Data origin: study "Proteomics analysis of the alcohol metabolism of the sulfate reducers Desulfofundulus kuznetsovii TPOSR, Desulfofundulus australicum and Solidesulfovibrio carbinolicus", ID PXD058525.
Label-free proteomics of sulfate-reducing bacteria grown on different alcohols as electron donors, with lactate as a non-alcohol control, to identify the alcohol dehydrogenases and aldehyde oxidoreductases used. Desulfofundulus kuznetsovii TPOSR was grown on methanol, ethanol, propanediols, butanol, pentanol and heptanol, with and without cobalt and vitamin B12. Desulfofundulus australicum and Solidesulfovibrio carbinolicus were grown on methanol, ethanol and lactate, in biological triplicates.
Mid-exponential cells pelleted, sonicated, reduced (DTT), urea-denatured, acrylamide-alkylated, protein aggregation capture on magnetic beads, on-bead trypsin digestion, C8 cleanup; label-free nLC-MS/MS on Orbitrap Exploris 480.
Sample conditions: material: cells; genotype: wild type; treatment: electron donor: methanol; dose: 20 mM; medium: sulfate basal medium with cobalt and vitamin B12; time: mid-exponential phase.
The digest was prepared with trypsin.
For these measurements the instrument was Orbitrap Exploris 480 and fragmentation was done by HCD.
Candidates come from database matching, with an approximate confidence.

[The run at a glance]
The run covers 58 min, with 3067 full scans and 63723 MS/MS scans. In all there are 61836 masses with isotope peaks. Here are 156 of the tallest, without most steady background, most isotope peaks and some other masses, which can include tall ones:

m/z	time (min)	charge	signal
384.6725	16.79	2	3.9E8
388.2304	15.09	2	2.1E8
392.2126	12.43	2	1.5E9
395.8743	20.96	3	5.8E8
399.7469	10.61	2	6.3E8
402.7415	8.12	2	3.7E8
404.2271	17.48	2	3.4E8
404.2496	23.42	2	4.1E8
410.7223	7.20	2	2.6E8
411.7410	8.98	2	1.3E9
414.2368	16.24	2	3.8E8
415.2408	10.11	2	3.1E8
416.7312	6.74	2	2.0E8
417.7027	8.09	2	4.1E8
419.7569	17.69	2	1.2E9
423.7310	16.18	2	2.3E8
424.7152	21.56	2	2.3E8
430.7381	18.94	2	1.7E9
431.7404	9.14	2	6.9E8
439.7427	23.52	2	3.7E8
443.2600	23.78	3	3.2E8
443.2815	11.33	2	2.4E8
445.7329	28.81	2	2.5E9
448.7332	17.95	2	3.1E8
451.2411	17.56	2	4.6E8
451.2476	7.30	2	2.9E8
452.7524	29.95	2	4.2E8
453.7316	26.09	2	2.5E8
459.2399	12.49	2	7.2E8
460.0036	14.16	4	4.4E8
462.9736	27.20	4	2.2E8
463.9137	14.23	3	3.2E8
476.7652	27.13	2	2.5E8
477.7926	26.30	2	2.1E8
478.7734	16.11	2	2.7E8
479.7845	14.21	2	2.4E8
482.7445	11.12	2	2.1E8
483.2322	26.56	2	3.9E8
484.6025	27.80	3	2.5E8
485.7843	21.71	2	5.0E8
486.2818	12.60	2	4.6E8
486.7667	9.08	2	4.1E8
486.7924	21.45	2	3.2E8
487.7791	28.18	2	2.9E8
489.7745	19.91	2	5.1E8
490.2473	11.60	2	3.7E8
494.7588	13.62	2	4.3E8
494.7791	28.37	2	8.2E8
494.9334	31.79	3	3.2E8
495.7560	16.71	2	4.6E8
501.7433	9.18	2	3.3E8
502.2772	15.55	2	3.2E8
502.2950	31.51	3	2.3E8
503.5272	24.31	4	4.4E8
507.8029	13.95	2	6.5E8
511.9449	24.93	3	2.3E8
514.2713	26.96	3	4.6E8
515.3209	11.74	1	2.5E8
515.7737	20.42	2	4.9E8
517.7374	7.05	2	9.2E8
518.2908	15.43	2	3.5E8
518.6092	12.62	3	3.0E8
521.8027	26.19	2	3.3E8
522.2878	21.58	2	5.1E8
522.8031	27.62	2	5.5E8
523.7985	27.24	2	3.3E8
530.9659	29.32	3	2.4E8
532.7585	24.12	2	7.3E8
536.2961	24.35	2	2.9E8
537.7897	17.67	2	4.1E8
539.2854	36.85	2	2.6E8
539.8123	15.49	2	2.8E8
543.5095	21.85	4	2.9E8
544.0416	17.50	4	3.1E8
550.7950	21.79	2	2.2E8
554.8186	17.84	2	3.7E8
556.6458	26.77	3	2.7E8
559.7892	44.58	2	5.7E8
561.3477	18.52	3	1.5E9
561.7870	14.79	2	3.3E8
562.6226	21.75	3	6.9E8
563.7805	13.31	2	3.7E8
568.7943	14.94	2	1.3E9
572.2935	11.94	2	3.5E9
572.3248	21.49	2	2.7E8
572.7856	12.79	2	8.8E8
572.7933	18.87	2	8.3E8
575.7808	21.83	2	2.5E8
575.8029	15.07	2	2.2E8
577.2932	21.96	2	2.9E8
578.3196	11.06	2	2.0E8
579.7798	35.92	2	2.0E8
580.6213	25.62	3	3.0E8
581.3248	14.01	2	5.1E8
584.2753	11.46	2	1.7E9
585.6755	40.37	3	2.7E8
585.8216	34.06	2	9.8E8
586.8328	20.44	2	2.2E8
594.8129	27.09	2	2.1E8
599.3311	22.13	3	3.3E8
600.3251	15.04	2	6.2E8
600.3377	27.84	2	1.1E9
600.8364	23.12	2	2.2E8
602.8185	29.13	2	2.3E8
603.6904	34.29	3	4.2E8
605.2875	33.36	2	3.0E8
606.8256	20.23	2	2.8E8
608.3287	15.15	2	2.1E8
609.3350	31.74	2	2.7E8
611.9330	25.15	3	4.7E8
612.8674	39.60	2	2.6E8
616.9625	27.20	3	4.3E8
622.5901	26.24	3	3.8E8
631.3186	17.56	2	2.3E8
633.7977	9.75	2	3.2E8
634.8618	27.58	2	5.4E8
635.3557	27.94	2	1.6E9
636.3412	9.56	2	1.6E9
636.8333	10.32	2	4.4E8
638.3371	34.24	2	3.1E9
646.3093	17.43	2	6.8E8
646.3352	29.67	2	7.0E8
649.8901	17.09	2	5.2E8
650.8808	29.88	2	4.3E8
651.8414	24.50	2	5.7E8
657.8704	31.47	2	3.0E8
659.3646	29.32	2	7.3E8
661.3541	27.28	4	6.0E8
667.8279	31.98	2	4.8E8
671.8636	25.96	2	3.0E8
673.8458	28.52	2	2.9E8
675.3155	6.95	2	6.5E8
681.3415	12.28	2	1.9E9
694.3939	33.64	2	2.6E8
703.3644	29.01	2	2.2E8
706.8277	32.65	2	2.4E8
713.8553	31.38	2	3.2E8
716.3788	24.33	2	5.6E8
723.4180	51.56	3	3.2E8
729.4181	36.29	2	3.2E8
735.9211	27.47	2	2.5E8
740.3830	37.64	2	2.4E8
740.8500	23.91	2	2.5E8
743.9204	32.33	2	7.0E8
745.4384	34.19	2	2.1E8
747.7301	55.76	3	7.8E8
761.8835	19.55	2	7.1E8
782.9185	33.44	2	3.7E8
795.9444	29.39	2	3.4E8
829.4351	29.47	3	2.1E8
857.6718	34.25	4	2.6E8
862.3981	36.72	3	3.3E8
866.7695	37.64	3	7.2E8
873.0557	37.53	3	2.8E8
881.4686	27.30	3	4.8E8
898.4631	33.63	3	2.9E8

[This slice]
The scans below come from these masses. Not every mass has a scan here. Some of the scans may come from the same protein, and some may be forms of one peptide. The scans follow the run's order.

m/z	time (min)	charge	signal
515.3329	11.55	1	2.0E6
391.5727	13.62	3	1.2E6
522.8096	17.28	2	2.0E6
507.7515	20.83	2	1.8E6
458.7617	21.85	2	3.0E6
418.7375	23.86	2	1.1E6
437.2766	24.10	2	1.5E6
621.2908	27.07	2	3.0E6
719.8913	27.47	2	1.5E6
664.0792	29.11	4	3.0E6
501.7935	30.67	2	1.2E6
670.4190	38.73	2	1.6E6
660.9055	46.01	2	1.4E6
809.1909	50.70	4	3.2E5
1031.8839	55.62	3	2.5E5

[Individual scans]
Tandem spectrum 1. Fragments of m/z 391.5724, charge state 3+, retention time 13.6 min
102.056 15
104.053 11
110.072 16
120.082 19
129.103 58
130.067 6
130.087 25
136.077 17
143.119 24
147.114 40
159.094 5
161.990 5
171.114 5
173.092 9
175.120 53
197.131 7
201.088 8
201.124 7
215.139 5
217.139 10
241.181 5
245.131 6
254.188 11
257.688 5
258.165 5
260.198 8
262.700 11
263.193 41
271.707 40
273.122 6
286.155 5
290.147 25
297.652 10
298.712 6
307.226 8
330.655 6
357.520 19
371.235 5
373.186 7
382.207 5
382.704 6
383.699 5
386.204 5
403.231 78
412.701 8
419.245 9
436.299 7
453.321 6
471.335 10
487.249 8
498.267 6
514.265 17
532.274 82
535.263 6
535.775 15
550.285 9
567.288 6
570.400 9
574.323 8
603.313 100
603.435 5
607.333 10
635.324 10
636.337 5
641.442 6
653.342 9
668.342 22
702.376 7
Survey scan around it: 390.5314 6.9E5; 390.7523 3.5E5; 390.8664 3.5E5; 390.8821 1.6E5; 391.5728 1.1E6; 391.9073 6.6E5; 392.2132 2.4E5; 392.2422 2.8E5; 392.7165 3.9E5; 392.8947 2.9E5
Peptide matches:
1) KKITVAELDR: 99%
From: Peptide ABC transporter permease (C3Y92_01705, A0A4P6HG46, Solidesulfovibrio carbinolicus)
What each peak is:
175.120,y1
290.147,y2
403.231,y3
532.274,y4
603.313,y5
702.376,y6
129.103,b2²⁺
471.335,b4
570.400,b5
641.442,b6
273.122,y2-NH3
386.204,y3-NH3
514.265,y4-H2O
453.321,b4-H2O
143.119,internal-VA-CO
171.114,internal-VA
173.092,internal-AE-CO
197.131,internal-IT-H2O
201.088,internal-AE
201.124,internal-TV
215.139,internal-IT
102.056,imm. E

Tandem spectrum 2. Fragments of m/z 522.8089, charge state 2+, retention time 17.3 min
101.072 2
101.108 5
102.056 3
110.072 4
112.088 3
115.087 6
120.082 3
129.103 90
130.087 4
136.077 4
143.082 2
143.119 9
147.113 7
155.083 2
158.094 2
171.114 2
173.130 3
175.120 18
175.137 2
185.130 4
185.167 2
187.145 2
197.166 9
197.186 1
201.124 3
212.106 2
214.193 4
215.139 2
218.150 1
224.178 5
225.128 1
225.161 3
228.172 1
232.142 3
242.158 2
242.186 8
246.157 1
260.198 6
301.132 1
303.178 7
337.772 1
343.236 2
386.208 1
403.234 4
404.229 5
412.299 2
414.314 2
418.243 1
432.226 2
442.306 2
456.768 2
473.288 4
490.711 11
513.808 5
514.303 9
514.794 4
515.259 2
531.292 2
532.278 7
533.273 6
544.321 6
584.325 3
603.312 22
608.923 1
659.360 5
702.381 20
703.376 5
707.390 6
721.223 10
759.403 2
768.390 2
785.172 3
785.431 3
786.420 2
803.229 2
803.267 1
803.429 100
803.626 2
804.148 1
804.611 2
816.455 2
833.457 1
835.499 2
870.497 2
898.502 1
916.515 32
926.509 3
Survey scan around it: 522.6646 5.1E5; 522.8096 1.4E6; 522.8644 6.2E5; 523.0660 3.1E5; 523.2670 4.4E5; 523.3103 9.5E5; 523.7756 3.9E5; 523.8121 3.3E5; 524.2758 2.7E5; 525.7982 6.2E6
Against scan 1, the neutral mass is about 128.09 Da lighter. Shared peaks include scan 1's y1, y3, y4, y5 and y6. Moved by the same mass: that scan's b4 to 343.236 (b3 here), b5 to 442.306 (b4 here).
Peptide matches:
1) KITVAELDR: 99%
From: Peptide ABC transporter permease (C3Y92_01705, A0A4P6HG46, Solidesulfovibrio carbinolicus)
What each peak is:
175.120,y1
403.234,y3
532.278,y4
603.312,y5
702.381,y6
803.429,y7
916.515,y8
242.186,b2
343.236,b3
442.306,b4
870.497,b8
158.094,y1-NH3
386.208,y3-NH3
898.502,y8-H2O
224.178,b2-H2O
225.161,b2-NH3
101.108,a1
214.193,a2
513.808,precursor-H2O²⁺
143.119,internal-VA-CO
171.114,internal-VA
173.130,internal-TV-CO
187.145,internal-IT-CO
201.124,internal-TV
215.139,internal-IT
102.056,imm. E
112.088,imm. R-NH3

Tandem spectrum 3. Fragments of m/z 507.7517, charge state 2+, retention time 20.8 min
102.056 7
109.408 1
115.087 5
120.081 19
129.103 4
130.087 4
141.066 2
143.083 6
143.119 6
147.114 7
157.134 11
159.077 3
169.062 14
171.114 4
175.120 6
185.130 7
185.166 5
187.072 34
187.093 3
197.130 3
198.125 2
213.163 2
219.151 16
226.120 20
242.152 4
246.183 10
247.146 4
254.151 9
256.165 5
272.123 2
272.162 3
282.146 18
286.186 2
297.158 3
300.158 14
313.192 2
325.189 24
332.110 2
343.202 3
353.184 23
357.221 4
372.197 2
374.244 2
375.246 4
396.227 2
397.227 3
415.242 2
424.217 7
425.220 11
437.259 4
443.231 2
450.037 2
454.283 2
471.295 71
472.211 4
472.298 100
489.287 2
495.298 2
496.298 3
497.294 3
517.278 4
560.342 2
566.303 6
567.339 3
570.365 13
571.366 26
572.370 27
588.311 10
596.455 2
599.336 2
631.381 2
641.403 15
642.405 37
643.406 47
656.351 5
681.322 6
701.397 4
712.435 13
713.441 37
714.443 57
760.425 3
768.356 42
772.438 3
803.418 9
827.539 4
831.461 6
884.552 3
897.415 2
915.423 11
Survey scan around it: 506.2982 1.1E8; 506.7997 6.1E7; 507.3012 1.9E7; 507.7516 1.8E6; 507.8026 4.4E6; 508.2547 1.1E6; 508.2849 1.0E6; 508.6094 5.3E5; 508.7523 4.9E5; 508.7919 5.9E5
Peptide matches:
1) VFSDEVYR: 90%
From: Aminotransferase (C3Y92_06710, A0A4V0YQN7, Solidesulfovibrio carbinolicus)
What each peak is:
175.120,y1
437.259,y3
566.303,y4
681.322,y5
768.356,y6
915.423,y7
247.146,b2
897.415,y7-H2O
219.151,a2
102.056,imm. E
120.081,imm. F
Likely co-fragmented peptide: EGLAAVPQVK (2+, m/z 506.30): y1 147.114, b2 187.072, y2 246.183, b3 300.158, y3 374.244, y4 471.295, y5 570.365, y6 641.403

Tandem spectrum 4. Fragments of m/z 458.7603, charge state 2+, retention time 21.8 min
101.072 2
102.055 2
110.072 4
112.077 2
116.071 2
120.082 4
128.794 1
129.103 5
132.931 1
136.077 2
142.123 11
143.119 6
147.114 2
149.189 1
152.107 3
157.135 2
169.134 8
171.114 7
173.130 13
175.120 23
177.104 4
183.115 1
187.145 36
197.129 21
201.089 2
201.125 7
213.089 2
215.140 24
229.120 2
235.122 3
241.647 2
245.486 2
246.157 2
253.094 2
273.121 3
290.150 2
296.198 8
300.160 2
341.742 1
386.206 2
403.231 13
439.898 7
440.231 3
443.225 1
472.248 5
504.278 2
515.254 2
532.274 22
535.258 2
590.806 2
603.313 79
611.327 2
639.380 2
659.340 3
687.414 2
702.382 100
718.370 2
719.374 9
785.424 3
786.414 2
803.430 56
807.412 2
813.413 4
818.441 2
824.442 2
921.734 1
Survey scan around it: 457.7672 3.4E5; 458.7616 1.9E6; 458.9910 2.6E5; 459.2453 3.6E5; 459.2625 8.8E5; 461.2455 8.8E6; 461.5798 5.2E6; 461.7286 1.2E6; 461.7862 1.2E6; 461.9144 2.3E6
Relative to scan 2, the neutral mass is about 128.10 Da lighter. Recurring here: that scan's y1, y3, y4, y5, y6 and y7. Shifted by that mass: that scan's b3 to 215.140 (b2 here).
Peptide matches:
1) ITVAELDR: 99%
From: Peptide ABC transporter permease (C3Y92_01705, A0A4P6HG46, Solidesulfovibrio carbinolicus)
What each peak is:
175.120,y1
290.150,y2
403.231,y3
532.274,y4
603.313,y5
702.382,y6
803.430,y7
215.140,b2
273.121,y2-NH3
386.206,y3-NH3
515.254,y4-NH3
785.424,y7-H2O
197.129,b2-H2O
296.198,b3-H2O
187.145,a2
143.119,internal-VA-CO
171.114,internal-VA
173.130,internal-TV-CO
183.115,internal-TV-H2O
201.089,internal-AE
201.125,internal-TV
229.120,internal-LD
102.055,imm. E

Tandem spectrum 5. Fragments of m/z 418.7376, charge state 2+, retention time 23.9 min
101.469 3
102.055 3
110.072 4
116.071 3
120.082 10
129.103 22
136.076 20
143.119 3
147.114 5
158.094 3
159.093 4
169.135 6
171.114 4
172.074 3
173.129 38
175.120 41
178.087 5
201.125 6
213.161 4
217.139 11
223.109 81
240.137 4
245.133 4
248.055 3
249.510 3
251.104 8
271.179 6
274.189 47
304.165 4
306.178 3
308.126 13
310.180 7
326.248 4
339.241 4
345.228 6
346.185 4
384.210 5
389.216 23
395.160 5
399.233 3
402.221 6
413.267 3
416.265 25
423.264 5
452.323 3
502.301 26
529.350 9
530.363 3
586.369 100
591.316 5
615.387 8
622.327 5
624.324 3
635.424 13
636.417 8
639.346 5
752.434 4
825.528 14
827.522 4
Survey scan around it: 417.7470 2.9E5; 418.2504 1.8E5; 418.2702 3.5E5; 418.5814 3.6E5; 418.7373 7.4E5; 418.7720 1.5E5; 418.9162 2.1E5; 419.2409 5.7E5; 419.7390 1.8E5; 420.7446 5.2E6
Peptide matches:
1) SYGLAGLR: 99%
From: Aminotransferase (C3Y92_06710, A0A4V0YQN7, Solidesulfovibrio carbinolicus)
What each peak is:
175.120,y1
345.228,y3
416.265,y4
529.350,y5
586.369,y6
251.104,b2
308.126,b3
158.094,y1-NH3
271.179,y2-NH3
223.109,a2
143.119,internal-GL-CO
171.114,internal-GL
136.076,imm. Y

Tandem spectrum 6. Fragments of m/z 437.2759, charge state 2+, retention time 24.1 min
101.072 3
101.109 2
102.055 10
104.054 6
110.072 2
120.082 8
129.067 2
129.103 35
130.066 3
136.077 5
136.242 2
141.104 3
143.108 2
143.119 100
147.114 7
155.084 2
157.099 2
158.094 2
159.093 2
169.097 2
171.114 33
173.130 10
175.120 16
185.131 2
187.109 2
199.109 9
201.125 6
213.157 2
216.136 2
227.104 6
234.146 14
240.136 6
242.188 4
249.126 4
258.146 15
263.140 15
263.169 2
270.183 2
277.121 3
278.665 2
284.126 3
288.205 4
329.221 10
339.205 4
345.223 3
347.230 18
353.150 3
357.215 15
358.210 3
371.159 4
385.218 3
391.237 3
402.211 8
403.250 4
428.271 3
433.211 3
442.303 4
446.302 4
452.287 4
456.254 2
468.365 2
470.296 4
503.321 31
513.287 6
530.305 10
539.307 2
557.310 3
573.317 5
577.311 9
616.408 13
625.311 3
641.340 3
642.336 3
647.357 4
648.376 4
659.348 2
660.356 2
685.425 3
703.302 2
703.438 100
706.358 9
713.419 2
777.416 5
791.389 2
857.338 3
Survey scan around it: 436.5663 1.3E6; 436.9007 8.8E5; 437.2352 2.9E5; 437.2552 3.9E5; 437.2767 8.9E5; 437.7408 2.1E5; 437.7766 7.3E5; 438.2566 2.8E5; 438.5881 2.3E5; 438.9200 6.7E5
Peptide matches:
1) AVSLGVLSK: 99%
From: Aminotransferase (C3Y92_06710, A0A4V0YQN7, Solidesulfovibrio carbinolicus)
What each peak is:
147.114,y1
234.146,y2
347.230,y3
446.302,y4
503.321,y5
616.408,y6
703.438,y7
171.114,b2
258.146,b3
129.103,y1-H2O
216.136,y2-H2O
329.221,y3-H2O
685.425,y7-H2O
240.136,b3-H2O
143.119,a2
428.271,precursor-H2O²⁺
157.099,internal-GV
169.097,internal-VS-H2O
173.130,internal-SL-CO
187.109,internal-VS
201.125,internal-SL
270.183,internal-LGV
357.215,internal-VSLG
101.109,imm. K

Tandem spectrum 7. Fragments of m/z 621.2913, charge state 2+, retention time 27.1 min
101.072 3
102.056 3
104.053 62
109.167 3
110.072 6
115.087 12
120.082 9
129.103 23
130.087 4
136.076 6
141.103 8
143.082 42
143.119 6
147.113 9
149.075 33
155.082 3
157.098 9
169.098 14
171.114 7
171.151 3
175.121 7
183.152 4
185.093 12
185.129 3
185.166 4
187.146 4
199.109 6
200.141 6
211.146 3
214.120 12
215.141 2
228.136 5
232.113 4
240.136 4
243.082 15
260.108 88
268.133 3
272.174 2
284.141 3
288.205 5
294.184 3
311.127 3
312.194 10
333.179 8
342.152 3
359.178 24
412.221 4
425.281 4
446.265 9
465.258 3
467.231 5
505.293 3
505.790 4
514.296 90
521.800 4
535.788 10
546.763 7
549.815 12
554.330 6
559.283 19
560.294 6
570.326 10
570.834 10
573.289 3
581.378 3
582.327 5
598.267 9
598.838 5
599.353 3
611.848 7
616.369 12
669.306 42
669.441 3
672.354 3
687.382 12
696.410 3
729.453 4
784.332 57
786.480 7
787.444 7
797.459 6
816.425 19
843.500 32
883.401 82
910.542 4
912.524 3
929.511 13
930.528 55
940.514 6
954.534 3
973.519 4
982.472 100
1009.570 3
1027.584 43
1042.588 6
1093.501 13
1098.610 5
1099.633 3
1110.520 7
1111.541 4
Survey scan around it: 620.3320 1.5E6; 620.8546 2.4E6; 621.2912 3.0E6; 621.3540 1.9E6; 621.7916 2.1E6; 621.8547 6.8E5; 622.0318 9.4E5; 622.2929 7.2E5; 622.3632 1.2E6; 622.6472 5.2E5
Peptide matches:
1) MQVVDAMRYE: 99%
From: Peptide ABC transporter permease (C3Y92_01705, A0A4P6HG46, Solidesulfovibrio carbinolicus)
What each peak is:
311.127,y2
467.231,y3
598.267,y4
669.306,y5
784.332,y6
883.401,y7
982.472,y8
1110.520,y9
260.108,b2
359.178,b3
1093.501,y9-NH3
546.763,y9-H2O²⁺
243.082,b2-NH3
342.152,b3-NH3
232.113,a2
200.141,internal-QV-CO
228.136,internal-QV
101.072,imm. Q
102.056,imm. E
104.053,imm. M
136.076,imm. Y
Likely co-fragmented peptide: AAAPSGGLGLLGEK (2+, m/z 620.85): b2 143.082, y1 147.113, b3 214.120, y3 333.179, y4 446.265, y6 616.369, y7 729.453, y8 786.480, y9 843.500, y10 930.528, y11 1027.584

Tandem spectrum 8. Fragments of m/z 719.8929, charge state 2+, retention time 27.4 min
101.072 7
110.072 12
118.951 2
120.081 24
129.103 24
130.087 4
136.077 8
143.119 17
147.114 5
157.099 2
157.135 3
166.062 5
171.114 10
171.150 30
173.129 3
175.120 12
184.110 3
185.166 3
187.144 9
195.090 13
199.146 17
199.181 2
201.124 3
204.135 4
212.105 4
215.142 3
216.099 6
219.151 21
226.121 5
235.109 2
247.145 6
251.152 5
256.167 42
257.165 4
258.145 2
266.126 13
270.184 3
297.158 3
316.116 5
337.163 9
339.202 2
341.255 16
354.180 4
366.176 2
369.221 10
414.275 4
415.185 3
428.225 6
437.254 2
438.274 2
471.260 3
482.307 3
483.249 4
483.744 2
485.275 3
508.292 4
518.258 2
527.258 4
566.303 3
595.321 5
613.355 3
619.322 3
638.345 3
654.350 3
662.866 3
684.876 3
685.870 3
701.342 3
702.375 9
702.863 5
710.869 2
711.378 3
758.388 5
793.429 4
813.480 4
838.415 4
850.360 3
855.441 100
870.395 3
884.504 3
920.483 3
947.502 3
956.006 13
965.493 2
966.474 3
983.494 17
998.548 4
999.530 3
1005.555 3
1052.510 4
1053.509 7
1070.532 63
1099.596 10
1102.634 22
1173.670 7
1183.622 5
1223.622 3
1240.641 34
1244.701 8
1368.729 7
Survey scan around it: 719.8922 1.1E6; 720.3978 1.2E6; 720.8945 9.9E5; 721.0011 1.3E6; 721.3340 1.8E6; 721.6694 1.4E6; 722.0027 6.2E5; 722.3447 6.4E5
Peptide matches:
1) VVGISQPYSAYVR: 99%
From: Peptide ABC transporter permease (C3Y92_01705, A0A4P6HG46, Solidesulfovibrio carbinolicus)
What each peak is:
175.120,y1
437.254,y3
508.292,y4
595.321,y5
758.388,y6
855.441,y7
428.225,y7²⁺
983.494,y8
1070.532,y9
1183.622,y10
1240.641,y11
199.146,b2
256.167,b3
257.165,y2-NH3
838.415,y7-NH3
965.493,y8-H2O
966.474,y8-NH3
483.249,y8-H2O²⁺
483.744,y8-NH3²⁺
1053.509,y9-NH3
527.258,y9-NH3²⁺
1223.622,y11-NH3
438.274,b5-H2O
171.150,a2
711.378,precursor-NH3²⁺
129.103,internal-VG-CO
143.119,internal-GI-CO
157.099,internal-VG
171.114,internal-GI
173.129,internal-IS-CO
201.124,internal-IS
216.099,internal-SQ
226.121,internal-QP
235.109,internal-AY
258.145,internal-GIS
270.184,internal-VGI
101.072,imm. Q
136.077,imm. Y

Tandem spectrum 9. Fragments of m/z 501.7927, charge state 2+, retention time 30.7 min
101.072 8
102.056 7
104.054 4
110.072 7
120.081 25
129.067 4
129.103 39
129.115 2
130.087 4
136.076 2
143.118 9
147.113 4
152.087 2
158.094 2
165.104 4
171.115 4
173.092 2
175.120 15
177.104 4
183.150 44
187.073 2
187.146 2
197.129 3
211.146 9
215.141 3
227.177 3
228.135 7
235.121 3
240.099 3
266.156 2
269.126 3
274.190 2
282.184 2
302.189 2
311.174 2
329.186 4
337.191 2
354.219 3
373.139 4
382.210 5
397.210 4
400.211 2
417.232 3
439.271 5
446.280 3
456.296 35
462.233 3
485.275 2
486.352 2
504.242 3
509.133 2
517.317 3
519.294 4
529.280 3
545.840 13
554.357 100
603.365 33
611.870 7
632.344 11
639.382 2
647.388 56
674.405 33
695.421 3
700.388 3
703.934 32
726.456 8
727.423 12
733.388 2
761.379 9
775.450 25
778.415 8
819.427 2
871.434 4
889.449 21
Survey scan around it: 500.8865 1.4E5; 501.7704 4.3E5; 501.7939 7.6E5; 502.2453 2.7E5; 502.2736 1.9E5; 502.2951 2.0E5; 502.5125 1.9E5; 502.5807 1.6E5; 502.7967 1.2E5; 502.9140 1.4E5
Peptide matches:
1) GGLTAFPALR: 99%
From: Aminotransferase (C3Y92_06710, A0A4V0YQN7, Solidesulfovibrio carbinolicus)
What each peak is:
175.120,y1
456.296,y4
603.365,y5
302.189,y5²⁺
674.405,y6
775.450,y7
228.135,b3
329.186,b4
158.094,y1-NH3
439.271,y4-NH3
311.174,b4-H2O
382.210,b5-H2O
529.280,b6-H2O
282.184,internal-PAL
120.081,imm. F
129.115,imm. R

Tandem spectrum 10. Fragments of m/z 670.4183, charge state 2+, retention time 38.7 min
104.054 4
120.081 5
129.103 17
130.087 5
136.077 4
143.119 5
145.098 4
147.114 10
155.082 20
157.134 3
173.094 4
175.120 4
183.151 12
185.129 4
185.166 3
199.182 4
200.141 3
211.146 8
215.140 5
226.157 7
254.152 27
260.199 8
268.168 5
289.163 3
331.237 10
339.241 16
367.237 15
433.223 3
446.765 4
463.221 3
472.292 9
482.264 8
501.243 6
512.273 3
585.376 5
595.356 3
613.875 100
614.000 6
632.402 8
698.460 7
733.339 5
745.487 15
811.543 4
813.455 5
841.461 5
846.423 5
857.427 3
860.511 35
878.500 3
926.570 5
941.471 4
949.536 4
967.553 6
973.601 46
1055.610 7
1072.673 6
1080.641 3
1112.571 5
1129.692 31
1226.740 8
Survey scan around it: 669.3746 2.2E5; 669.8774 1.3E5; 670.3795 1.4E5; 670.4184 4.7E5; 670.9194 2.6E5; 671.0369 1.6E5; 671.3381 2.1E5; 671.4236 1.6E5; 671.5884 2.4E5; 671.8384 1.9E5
Peptide matches:
1) IPGVLDITTVALK: 99%
From: Peptide ABC transporter permease (C3Y92_01705, A0A4P6HG46, Solidesulfovibrio carbinolicus)
What each peak is:
147.114,y1
260.199,y2
331.237,y3
632.402,y6
745.487,y7
860.511,y8
973.601,y9
1072.673,y10
1129.692,y11
1226.740,y12
613.875,y12²⁺
211.146,b2
268.168,b3
367.237,b4
595.356,b6
1080.641,b11
129.103,y1-H2O
130.087,y1-NH3
183.151,a2
339.241,a4
155.082,internal-PG
215.140,internal-IT
254.152,internal-PGV
482.264,internal-PGVLD
Likely co-fragmented peptide: IAVEKWNPLLLTMPDNR (3+, m/z 670.71): y1 175.120, b2 185.129, y2 289.163, y4 501.243, y6 733.339, b7 841.461, y7 846.423

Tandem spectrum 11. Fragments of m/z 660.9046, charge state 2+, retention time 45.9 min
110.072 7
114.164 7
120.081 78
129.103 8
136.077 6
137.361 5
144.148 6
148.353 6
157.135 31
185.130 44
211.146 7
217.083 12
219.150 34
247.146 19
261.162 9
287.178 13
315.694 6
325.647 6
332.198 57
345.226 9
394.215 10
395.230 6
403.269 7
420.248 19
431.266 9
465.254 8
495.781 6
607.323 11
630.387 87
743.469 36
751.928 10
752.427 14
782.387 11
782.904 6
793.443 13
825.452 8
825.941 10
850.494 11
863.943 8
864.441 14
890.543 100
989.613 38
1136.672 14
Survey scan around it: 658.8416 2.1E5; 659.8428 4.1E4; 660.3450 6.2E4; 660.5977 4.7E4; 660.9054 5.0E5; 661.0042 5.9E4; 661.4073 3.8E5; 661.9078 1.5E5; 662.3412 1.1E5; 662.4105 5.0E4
Peptide matches:
1) ALFVFLPITTAK: 99%
From: Peptide ABC transporter permease (C3Y92_01705, A0A4P6HG46, Solidesulfovibrio carbinolicus)
What each peak is:
420.248,y4
630.387,y6
315.694,y6²⁺
743.469,y7
890.543,y8
989.613,y9
1136.672,y10
185.130,b2
332.198,b3
431.266,b4
129.103,y1-H2O
157.135,a2
403.269,a4
211.146,internal-LP
219.150,internal-FV-CO
247.146,internal-FV
261.162,internal-LF
394.215,internal-FVF
120.081,imm. F

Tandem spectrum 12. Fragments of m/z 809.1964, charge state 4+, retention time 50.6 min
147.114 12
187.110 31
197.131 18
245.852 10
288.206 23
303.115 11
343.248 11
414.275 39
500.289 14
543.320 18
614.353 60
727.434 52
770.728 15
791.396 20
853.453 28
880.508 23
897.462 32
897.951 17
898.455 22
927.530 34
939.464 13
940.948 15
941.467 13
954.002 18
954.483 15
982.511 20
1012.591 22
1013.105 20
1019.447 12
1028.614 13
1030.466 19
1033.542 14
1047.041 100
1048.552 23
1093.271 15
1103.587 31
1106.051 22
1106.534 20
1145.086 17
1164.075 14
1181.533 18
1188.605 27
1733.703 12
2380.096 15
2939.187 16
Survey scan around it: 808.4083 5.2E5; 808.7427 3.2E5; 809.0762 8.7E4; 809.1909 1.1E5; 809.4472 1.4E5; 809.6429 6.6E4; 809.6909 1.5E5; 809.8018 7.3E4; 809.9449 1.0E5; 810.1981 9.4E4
Peptide matches:
1) VLPWRLDPDRDFAPDLGELTSLLAEPAVK: 90%
From: Aminotransferase (C3Y92_06710, A0A4V0YQN7, Solidesulfovibrio carbinolicus)
What each peak is:
147.114,y1
414.275,y4
543.320,y5
614.353,y6
727.434,y7
1028.614,y10
880.508,b7
897.462,b15²⁺
954.002,b16²⁺
982.511,b17²⁺
1047.041,b18²⁺
1103.587,b19²⁺
1145.086,b20-H2O²⁺
1188.605,b21-H2O²⁺

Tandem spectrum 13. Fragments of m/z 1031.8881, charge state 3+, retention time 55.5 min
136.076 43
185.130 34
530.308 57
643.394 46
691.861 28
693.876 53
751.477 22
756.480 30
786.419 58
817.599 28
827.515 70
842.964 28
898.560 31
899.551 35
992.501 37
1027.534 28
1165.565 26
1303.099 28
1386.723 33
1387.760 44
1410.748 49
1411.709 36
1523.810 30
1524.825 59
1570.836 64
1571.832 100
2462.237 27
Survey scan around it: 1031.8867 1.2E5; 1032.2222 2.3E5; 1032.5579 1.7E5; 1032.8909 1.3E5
Peptide matches:
1) ALVVNFPHNPTGYLPSPEDFAAILAAAAAR: 90%
From: Aminotransferase (C3Y92_06710, A0A4V0YQN7, Solidesulfovibrio carbinolicus)
What each peak is:
530.308,y6
643.394,y7
756.480,y8
827.515,y9
898.560,y10
693.876,y14²⁺
1570.836,y16
185.130,b2
1523.810,b14
136.076,imm. Y
1571.832,y16 M+1

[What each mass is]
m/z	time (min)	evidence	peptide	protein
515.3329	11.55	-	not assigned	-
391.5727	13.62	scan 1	KKITVAELDR	Peptide ABC transporter permease (A0A4P6HG46)
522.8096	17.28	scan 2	KITVAELDR	Peptide ABC transporter permease (A0A4P6HG46)
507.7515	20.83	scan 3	VFSDEVYR	Aminotransferase (A0A4V0YQN7)
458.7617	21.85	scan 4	ITVAELDR	Peptide ABC transporter permease (A0A4P6HG46)
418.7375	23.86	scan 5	SYGLAGLR	Aminotransferase (A0A4V0YQN7)
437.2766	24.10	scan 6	AVSLGVLSK	Aminotransferase (A0A4V0YQN7)
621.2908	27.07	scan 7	MQVVDAMRYE	Peptide ABC transporter permease (A0A4P6HG46)
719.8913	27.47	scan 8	VVGISQPYSAYVR	Peptide ABC transporter permease (A0A4P6HG46)
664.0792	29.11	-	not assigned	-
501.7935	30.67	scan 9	GGLTAFPALR	Aminotransferase (A0A4V0YQN7)
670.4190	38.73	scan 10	IPGVLDITTVALK	Peptide ABC transporter permease (A0A4P6HG46)
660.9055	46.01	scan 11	ALFVFLPITTAK	Peptide ABC transporter permease (A0A4P6HG46)
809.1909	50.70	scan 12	VLPWRLDPDRDFAPDLGELTSLLAEPAVK	Aminotransferase (A0A4V0YQN7)
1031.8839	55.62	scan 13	ALVVNFPHNPTGYLPSPEDFAAILAAAAAR	Aminotransferase (A0A4V0YQN7)

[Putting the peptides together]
- Scans 1, 2, 4, 7, 8, 10 and 11: 7 peptides of Peptide ABC transporter permease (C3Y92_01705, A0A4P6HG46, Solidesulfovibrio carbinolicus). These scans cover residues 7-16, 112-124, 217-228, 231-243 and 408-417 of its 417 residues.
- Scans 3, 5, 6, 9, 12 and 13: 6 peptides of Aminotransferase (C3Y92_06710, A0A4V0YQN7, Solidesulfovibrio carbinolicus). These scans cover residues 124-182, 186-193, 213-229 and 306-315 of its 377 residues.